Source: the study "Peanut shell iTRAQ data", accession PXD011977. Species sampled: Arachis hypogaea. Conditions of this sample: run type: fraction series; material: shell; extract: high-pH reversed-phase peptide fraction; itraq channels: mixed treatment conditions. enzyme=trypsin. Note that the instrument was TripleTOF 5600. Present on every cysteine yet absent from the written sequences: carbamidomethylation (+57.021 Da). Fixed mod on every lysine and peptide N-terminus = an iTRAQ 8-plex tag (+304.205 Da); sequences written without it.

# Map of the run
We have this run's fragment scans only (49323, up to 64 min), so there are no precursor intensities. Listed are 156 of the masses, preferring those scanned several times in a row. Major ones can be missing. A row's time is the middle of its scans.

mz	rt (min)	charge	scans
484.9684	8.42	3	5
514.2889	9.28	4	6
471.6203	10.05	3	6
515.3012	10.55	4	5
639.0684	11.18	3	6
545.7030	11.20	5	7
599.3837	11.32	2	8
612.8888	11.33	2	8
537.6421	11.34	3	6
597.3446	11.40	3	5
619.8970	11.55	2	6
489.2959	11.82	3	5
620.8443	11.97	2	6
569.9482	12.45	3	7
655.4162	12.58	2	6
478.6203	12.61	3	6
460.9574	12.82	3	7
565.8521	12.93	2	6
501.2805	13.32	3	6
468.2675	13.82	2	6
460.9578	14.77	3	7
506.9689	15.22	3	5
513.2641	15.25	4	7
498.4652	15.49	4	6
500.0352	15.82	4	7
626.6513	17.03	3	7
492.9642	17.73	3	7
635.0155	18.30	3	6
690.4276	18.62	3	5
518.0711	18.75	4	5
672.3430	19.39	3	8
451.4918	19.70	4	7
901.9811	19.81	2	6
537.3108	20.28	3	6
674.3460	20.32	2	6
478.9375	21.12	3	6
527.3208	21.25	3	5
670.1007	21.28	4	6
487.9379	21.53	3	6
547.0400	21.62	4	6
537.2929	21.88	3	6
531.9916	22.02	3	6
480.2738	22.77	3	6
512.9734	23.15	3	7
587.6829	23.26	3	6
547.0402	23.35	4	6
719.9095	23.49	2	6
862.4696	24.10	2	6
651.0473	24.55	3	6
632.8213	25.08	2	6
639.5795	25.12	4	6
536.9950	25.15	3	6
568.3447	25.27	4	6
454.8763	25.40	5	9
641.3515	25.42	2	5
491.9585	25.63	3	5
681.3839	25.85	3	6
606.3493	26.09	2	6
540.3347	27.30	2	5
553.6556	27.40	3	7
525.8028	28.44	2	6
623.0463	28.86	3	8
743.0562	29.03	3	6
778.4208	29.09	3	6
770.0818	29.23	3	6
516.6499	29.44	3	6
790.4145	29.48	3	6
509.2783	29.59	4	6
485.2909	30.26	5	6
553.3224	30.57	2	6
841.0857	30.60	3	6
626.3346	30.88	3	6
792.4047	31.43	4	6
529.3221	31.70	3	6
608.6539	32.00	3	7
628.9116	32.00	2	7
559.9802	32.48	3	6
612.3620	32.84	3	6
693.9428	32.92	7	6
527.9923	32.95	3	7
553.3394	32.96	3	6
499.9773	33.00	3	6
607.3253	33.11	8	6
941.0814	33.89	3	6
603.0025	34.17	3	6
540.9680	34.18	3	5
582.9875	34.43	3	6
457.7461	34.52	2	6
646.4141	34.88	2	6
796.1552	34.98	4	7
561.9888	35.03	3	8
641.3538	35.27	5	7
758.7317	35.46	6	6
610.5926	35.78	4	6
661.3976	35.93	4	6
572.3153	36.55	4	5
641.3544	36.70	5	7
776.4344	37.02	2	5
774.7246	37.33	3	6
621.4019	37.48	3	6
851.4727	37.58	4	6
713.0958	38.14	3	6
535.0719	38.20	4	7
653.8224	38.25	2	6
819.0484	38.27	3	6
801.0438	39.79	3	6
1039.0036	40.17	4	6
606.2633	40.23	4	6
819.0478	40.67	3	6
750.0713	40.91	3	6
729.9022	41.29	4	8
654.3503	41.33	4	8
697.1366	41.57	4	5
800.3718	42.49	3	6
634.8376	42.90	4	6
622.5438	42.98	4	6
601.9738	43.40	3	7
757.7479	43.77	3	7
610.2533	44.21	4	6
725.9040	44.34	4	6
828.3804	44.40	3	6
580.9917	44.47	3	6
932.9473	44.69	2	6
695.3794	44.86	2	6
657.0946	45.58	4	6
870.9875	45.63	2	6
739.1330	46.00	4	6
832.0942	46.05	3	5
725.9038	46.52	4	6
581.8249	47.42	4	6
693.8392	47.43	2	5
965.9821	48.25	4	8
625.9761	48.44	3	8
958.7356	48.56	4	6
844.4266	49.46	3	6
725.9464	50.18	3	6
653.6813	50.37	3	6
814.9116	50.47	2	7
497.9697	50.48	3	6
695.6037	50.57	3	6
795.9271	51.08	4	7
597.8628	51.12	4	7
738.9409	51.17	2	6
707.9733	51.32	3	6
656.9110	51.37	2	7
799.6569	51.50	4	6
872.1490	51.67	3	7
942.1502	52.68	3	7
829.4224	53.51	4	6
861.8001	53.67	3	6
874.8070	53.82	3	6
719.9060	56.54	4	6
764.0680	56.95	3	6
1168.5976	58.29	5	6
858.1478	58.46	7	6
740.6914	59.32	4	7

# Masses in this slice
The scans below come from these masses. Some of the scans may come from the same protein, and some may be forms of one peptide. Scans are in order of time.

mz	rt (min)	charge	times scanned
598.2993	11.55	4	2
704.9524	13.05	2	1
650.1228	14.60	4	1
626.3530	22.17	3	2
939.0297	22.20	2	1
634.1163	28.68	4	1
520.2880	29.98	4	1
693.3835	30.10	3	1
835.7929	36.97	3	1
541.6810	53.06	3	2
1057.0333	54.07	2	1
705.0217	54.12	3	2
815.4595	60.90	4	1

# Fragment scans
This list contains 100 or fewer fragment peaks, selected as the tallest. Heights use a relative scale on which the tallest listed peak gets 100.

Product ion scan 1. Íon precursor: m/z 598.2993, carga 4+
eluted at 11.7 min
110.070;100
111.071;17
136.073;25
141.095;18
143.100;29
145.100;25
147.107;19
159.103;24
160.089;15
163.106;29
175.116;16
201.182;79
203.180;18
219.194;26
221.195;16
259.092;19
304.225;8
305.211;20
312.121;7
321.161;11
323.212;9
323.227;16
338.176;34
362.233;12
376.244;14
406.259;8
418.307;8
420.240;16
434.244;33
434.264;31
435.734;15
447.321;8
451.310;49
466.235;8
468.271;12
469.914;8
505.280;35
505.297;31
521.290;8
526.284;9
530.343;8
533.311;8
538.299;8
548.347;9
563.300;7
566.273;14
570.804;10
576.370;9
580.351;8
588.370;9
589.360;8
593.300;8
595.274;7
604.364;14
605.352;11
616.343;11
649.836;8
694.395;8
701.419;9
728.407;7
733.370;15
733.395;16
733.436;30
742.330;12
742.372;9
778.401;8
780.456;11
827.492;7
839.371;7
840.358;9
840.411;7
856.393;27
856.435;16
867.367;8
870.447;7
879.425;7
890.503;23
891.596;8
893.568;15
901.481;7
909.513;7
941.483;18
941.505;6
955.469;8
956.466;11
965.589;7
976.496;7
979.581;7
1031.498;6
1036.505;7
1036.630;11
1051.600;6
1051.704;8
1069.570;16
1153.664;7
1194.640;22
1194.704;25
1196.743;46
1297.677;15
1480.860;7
Top candidate: EAVEHAQATGHVNFQEYR (confidence 98%)
Peak annotations: 110.070 = immonium H, 136.073 = immonium Y, 175.116 = y1, 305.211 = whole tag, 321.161 = y2-NH3, 338.176 = y2, 406.259 = a1, 435.734 = b5^2+, 505.297 = b2, 526.284 = b7-H2O^2+, 566.273 = y9-H2O^2+, 570.804 = b8^2+, 576.370 = a3, 595.274 = y4, 604.364 = b3, 649.836 = b10^2+, 733.395 = b4, 839.371 = y6-NH3, 856.393 = y6, 870.447 = b5, 941.505 = b6, 955.469 = y7, 1069.570 = b7

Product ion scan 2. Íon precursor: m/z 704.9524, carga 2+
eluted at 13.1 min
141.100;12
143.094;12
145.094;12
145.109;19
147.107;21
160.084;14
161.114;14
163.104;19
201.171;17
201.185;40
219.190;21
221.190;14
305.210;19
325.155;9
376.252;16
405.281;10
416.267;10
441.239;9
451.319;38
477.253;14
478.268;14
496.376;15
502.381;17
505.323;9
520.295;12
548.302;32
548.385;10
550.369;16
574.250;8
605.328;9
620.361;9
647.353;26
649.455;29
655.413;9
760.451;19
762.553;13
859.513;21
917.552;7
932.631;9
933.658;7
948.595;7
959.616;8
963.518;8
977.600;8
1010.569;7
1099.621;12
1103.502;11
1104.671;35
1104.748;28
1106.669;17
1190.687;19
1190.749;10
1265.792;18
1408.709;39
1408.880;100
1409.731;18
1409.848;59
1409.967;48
Top candidate: GDAVIVVK (confidence 98%)
Peak annotations: 305.210 = whole tag, 451.319 = y1, 477.253 = b2, 520.295 = a3, 548.302 = b3, 649.455 = y3, 760.451 = b5, 762.553 = y4, 859.513 = b6, 932.631 = y6

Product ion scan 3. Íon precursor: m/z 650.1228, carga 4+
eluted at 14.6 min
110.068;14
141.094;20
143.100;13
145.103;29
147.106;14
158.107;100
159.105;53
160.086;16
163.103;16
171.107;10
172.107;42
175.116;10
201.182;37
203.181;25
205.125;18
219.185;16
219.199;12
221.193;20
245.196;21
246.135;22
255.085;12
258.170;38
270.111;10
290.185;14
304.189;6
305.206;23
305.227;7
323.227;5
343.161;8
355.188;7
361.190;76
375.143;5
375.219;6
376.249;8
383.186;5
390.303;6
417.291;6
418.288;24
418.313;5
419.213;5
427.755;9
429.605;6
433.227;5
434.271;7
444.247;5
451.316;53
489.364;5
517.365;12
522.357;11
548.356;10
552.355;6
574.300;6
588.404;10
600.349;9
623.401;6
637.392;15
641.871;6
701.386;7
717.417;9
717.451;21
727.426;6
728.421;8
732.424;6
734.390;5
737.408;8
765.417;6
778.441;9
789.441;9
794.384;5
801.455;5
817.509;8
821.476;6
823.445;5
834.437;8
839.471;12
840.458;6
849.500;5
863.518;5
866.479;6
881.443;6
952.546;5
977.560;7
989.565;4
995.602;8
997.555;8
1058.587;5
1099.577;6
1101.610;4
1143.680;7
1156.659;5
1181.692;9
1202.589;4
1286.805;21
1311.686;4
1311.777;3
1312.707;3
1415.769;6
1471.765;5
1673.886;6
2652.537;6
Top candidate: IVAEHKPDGLEYDAK (confidence 99%)
Peak annotations: 110.068 = immonium H, 390.303 = a1, 427.755 = b5^2+, 429.605 = b6^3+, 451.316 = y1, 489.364 = a2, 517.365 = b2, 522.357 = y2, 588.404 = b3, 637.392 = y3, 717.451 = b4, 778.441 = b9^2+, 1099.577 = y7, 1286.805 = b6, 1311.686 = y9

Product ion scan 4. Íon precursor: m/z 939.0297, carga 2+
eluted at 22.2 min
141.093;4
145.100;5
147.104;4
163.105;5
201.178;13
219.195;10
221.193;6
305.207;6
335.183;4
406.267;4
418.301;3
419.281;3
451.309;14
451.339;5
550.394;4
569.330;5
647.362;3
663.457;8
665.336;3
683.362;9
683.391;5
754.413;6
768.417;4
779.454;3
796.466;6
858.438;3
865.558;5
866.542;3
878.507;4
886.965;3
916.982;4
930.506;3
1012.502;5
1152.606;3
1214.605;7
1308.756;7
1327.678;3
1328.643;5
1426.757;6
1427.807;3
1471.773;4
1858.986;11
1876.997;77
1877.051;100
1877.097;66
Top candidate: TYNLTDSDLVK (confidence 99%)
Peak annotations: 406.267 = b1, 550.394 = y2, 569.330 = b2, 683.362 = b3, 796.466 = b4, 865.558 = y5, 930.506 = precursor-NH3^2+, 1214.605 = b8, 1308.756 = y9, 1327.678 = b9, 1426.757 = b10, 1471.773 = y10

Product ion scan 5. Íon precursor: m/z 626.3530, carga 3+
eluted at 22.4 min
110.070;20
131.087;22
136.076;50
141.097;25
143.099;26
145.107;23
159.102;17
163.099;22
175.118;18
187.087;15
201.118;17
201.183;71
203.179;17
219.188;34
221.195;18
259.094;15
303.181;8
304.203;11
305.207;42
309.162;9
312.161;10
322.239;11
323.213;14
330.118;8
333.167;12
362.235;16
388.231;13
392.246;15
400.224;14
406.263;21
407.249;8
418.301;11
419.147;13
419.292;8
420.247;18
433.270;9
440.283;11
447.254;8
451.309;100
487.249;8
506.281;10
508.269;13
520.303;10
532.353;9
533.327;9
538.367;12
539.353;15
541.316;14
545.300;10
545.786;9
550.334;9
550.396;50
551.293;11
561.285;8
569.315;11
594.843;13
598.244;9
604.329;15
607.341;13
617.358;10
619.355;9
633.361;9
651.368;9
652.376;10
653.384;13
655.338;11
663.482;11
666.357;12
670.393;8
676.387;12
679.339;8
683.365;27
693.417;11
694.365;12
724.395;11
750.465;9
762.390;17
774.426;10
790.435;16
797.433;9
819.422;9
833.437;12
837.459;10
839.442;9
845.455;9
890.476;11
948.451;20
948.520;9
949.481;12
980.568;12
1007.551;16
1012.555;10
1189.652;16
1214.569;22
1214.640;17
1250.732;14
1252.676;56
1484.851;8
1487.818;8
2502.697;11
The same neutral mass as scan 4, in a different charge state and at about the same time. Shared peaks include scan 4's b1, b3 and y2.
Top candidate: TYNLTDSDLVK (confidence 99%)
Peak annotations: 136.076 = immonium Y, 406.263 = b1, 433.270 = y5^2+, 451.309 = y1, 541.316 = y7^2+, 550.396 = y2, 569.315 = b2, 663.482 = y3, 683.365 = b3, 980.568 = y6, 1214.569 = b8

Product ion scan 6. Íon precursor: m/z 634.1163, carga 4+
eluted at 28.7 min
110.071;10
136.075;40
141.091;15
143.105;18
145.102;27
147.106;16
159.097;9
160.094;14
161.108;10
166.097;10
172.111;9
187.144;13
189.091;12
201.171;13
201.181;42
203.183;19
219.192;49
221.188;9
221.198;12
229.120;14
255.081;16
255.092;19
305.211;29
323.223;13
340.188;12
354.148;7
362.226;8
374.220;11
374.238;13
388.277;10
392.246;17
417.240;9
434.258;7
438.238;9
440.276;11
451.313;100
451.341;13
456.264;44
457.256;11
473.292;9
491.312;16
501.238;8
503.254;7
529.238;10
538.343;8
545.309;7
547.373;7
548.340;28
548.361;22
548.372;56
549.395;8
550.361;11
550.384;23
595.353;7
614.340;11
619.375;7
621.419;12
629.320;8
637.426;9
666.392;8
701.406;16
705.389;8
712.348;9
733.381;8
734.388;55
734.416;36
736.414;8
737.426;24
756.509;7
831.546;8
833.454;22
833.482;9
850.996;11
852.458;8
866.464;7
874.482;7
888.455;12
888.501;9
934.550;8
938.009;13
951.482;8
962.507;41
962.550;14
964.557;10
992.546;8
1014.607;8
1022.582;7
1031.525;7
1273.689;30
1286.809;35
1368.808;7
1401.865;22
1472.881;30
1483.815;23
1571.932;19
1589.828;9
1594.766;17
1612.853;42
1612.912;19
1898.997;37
Top candidate: SVGADVEVADGERLPLAVK (confidence 99%)
Peak annotations: 305.211 = whole tag, 392.246 = b1, 451.313 = y1, 491.312 = b2, 548.340 = b3, 550.384 = y2, 619.375 = b4, 621.419 = y3, 734.388 = b5, 831.546 = y5, 833.454 = b6, 850.996 = y13^2+, 962.507 = b7, 992.546 = b17^2+, 1286.809 = y9, 1472.881 = y11, 1571.932 = y12, 1589.828 = b13

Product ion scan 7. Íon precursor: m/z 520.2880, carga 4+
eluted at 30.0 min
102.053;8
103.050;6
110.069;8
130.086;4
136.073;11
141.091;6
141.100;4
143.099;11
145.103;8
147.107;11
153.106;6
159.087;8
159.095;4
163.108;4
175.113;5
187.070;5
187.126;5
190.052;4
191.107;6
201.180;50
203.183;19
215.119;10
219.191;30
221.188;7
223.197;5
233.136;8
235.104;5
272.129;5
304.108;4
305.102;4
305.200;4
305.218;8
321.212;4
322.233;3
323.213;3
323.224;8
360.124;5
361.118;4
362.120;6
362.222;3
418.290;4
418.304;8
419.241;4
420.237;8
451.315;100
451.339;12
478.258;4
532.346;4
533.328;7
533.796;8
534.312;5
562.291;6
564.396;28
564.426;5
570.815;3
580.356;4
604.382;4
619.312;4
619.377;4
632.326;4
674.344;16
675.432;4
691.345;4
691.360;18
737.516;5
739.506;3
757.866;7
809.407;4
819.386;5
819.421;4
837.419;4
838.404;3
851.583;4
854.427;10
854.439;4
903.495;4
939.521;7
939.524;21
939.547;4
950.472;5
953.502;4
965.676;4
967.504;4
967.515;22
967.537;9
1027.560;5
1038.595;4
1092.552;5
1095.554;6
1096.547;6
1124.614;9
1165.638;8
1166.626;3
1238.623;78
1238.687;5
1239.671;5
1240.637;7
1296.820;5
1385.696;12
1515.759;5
Top candidate: DRDYLVGDFEIK (confidence 99%)
Peak annotations: 102.053 = immonium E, 136.073 = immonium Y, 420.237 = b1, 451.315 = y1, 533.796 = b6^2+, 562.291 = b7^2+, 564.396 = y2, 674.344 = b3-NH3, 675.432 = y3-H2O, 691.360 = b3, 757.866 = b10^2+, 854.427 = b4, 950.472 = b5-NH3, 967.515 = b5, 1238.623 = b8, 1385.696 = b9

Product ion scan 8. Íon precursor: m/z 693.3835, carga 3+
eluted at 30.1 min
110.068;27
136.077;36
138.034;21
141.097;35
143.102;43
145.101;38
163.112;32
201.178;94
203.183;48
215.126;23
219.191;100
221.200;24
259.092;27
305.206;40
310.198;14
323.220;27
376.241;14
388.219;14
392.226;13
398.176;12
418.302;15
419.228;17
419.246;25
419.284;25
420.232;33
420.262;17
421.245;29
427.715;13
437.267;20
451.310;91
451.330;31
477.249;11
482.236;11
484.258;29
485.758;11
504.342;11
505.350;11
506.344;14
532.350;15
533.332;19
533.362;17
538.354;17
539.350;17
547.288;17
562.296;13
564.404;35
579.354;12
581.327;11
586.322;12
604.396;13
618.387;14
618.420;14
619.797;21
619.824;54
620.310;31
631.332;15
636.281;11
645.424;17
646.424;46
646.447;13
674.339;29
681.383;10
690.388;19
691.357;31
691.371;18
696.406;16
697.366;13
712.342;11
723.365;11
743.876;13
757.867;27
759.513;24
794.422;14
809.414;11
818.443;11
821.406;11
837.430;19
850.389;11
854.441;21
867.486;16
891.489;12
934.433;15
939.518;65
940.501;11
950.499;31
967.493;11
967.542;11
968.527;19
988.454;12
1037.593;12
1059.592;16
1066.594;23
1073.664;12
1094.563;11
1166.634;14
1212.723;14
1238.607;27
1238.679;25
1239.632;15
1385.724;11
The same neutral mass as scan 7, in a different charge state and at about the same time. Shared peaks include scan 7's b1, b3, b4, b7^2+, b9, b10^2+, y1 and y2.
Top candidate: DRDYLVGDFEIK (confidence 99%)
Peak annotations: 136.077 = immonium Y, 420.232 = b1, 427.715 = b4^2+, 451.310 = y1, 484.258 = b5^2+, 562.296 = b7^2+, 564.404 = y2, 619.824 = b8^2+, 674.339 = b3-NH3, 691.371 = b3, 757.867 = b10^2+, 854.441 = b4, 950.499 = b5-NH3, 1066.594 = b6, 1385.724 = b9

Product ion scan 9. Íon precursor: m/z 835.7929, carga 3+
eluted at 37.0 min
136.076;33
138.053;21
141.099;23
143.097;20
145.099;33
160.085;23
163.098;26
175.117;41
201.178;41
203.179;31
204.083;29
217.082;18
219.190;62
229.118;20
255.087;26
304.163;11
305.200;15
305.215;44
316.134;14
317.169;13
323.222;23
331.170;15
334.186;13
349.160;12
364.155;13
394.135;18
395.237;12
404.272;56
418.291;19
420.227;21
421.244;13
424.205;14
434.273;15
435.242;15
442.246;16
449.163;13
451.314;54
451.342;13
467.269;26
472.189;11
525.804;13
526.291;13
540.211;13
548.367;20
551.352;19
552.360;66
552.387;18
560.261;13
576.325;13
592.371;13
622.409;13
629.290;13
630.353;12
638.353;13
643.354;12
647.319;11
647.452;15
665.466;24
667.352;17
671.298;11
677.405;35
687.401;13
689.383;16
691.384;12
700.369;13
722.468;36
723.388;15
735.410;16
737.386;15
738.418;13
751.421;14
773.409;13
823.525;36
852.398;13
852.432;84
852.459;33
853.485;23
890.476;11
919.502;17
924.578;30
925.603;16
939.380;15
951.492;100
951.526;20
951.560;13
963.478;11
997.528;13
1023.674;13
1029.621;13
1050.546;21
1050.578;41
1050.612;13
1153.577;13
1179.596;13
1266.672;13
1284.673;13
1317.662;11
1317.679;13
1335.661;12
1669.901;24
Top candidate: VFADDVVESSEVTTGITK (confidence 99%)
Peak annotations: 305.215 = whole tag, 451.314 = y1, 551.352 = b2, 552.360 = y2, 647.452 = y3-H2O, 722.468 = y4, 823.525 = y5, 852.432 = b5, 924.578 = y6, 951.526 = b6, 1050.578 = b7, 1266.672 = b9, 1335.661 = b10-H2O

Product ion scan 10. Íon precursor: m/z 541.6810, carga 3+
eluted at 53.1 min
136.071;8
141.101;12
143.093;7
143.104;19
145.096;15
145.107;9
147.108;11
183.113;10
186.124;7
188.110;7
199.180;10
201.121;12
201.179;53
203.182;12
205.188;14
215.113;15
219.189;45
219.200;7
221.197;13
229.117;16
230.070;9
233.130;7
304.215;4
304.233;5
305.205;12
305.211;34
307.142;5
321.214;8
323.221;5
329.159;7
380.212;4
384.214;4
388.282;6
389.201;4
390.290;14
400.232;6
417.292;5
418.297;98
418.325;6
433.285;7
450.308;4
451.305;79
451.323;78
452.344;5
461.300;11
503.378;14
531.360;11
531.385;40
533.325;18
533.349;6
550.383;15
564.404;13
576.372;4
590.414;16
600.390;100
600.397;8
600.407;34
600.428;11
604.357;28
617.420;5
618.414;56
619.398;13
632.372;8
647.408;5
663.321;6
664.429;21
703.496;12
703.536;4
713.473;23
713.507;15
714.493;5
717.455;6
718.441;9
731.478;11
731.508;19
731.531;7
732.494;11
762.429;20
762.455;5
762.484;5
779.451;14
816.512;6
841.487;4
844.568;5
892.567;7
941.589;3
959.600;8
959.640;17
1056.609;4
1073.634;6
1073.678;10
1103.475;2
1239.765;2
Top candidate: LLSIIDNVK (confidence 99%)
Peak annotations: 305.211 = whole tag, 418.297 = b1, 451.323 = y1, 503.378 = a2, 531.385 = b2, 533.349 = y2-NH3, 550.383 = y2, 590.414 = a3, 600.407 = b3-H2O, 618.414 = b3, 647.408 = y3-NH3, 664.429 = y3, 703.496 = a4, 713.473 = b4-H2O, 731.508 = b4, 762.429 = y4-NH3, 779.451 = y4, 844.568 = b5, 941.589 = b6-H2O, 959.600 = b6, 1056.609 = b7-NH3, 1073.634 = b7

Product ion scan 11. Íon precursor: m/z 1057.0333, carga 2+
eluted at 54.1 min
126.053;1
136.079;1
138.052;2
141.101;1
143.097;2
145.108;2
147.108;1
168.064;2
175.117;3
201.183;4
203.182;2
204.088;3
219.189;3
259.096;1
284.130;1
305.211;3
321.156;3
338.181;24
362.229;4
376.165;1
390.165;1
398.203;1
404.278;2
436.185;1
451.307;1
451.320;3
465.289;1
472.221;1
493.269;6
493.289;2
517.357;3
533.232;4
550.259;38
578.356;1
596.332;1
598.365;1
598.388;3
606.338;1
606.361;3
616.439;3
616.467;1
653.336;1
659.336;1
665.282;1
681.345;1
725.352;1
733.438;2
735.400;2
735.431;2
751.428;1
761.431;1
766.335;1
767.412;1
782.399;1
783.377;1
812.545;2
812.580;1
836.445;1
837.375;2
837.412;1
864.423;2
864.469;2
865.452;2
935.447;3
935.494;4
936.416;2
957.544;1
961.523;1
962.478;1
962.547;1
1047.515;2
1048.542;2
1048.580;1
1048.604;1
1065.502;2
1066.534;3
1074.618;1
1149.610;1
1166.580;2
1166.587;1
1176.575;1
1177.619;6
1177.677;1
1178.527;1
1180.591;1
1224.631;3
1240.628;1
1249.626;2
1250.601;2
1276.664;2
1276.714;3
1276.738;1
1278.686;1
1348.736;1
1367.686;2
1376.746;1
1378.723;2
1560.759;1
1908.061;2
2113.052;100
Top candidate: GMIEEALEVATDPDYR (confidence 99%)
Peak annotations: 175.117 = y1, 305.211 = whole tag, 321.156 = y2-NH3, 338.181 = y2, 362.229 = b1, 436.185 = y3-NH3, 493.269 = b2, 533.232 = y4-NH3, 550.259 = y4, 578.356 = a3, 606.361 = b3, 665.282 = y5, 735.400 = b4, 766.335 = y6, 837.375 = y7, 935.494 = b6, 1048.580 = b7, 1065.502 = y9, 1149.610 = a8, 1177.619 = b8, 1249.626 = y11, 1276.664 = b9, 2113.052 = precursor

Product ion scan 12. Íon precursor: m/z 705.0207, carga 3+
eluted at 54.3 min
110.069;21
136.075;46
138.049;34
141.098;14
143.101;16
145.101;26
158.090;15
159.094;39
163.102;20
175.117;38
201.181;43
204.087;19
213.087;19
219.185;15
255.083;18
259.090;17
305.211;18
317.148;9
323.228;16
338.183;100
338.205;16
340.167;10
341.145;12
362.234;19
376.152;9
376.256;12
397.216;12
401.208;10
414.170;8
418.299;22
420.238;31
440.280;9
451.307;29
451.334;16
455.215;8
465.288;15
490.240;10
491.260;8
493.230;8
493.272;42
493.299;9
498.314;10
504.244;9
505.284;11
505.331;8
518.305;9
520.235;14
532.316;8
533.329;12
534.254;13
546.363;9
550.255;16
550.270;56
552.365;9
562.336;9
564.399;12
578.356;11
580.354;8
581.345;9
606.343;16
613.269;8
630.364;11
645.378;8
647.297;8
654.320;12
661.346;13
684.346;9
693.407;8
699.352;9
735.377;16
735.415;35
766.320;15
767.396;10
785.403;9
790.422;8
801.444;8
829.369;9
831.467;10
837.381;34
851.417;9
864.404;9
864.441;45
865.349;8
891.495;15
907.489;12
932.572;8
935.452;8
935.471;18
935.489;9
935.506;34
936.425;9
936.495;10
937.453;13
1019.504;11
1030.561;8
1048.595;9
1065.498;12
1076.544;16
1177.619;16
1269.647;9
The same neutral mass as scan 11, at another charge and at about the same time. The peaks in common include that scan's b4, b6, b8, y1, y2, y4, y7 and y9.
Top candidate: GMIEEALEVATDPDYR (confidence 99%)
Peak annotations: 136.075 = immonium Y, 158.090 = y1-NH3, 175.117 = y1, 305.211 = whole tag, 338.183 = y2, 362.234 = b1, 376.152 = internal-PDY, 465.288 = a2, 493.272 = b2, 550.255 = y4, 578.356 = a3, 699.352 = precursor-NH3^3+, 735.415 = b4, 837.381 = y7, 864.441 = b5, 907.489 = a6, 935.489 = b6, 936.425 = y8, 936.495 = b6 13C, 1030.561 = b7-H2O, 1065.498 = y9, 1177.619 = b8

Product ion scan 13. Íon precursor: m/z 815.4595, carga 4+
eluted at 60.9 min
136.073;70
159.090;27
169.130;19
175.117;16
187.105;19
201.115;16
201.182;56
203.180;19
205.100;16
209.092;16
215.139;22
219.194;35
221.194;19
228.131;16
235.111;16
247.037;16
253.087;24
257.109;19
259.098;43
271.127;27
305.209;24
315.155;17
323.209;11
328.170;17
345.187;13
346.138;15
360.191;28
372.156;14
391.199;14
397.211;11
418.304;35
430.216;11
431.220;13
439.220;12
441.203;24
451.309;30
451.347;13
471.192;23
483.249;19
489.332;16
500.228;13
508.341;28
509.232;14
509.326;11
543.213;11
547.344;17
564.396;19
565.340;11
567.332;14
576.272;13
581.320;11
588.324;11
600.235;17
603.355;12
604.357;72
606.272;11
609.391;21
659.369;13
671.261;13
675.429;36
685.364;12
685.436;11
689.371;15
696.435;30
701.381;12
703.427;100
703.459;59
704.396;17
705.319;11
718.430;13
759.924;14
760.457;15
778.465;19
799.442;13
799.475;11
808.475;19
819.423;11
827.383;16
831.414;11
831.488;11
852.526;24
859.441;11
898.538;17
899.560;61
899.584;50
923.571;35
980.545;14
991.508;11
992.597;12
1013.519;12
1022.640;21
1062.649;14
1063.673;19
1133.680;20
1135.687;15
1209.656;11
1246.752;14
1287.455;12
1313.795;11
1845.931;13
Top candidate: LEGVPVYALSNASEEFLLVAGVSTGK (confidence 90%)
Peak annotations: 136.073 = immonium Y, 418.304 = b1, 451.309 = y1, 508.341 = y2, 547.344 = b2, 604.357 = b3, 609.391 = y3, 685.436 = b4-H2O, 696.435 = y4, 703.427 = b4, 778.465 = y5-NH3, 852.526 = y6, 899.560 = b6, 923.571 = y7, 1022.640 = y8, 1133.680 = b8, 1135.687 = y9, 1246.752 = b9, 1845.931 = b15-H2O

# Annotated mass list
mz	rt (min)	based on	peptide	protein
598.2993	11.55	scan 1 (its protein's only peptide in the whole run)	EAVEHAQATGHVNFQEYR	Ubiquitin thioesterase OTU (A0A445C3I8) (rests on one peptide)
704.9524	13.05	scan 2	GDAVIVVK	Transcription elongation factor SPT5 (A0A445CAI9)
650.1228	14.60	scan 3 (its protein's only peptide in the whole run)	IVAEHKPDGLEYDAK	Protein SIEVE ELEMENT OCCLUSION B (A0A444YT49) (rests on one peptide)
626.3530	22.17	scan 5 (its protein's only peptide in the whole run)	TYNLTDSDLVK	Threonine dehydratase (A0A445E735) (rests on one peptide)
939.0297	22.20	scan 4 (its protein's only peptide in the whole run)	TYNLTDSDLVK	Threonine dehydratase (A0A445E735) (rests on one peptide)
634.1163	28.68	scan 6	SVGADVEVADGERLPLAVK	Coatomer subunit beta' (A0A445CII9)
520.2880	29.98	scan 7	DRDYLVGDFEIK	DNA-directed RNA polymerases II and IV subunit 5A (A0A445EX77)
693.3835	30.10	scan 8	DRDYLVGDFEIK	DNA-directed RNA polymerases II and IV subunit 5A (A0A445EX77)
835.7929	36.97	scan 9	VFADDVVESSEVTTGITK	Transcription elongation factor SPT5 (A0A445CAI9)
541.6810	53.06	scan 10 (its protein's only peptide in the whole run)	LLSIIDNVK	Oxidoreductase (A0A445A307) (rests on one peptide)
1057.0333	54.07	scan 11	GMIEEALEVATDPDYR	Coatomer subunit beta' (A0A445CII9)
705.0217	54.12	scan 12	GMIEEALEVATDPDYR	Coatomer subunit beta' (A0A445CII9)
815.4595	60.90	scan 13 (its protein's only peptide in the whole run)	LEGVPVYALSNASEEFLLVAGVSTGK	Protein TIC 22-like, chloroplastic (A0A444ZS04) (rests on one peptide)

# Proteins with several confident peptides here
- Scans 2 and 9: 2 peptides of Transcription elongation factor SPT5 (Ahy_A07g033903, A0A445CAI9). These scans cover residues 935-942 and 1025-1042 of its 1542 residues.
- Scans 6, 11 and 12: 2 peptides of Coatomer subunit beta' (Ahy_A07g037365, A0A445CII9). These scans cover residues 374-392 and 675-690 of its 863 residues.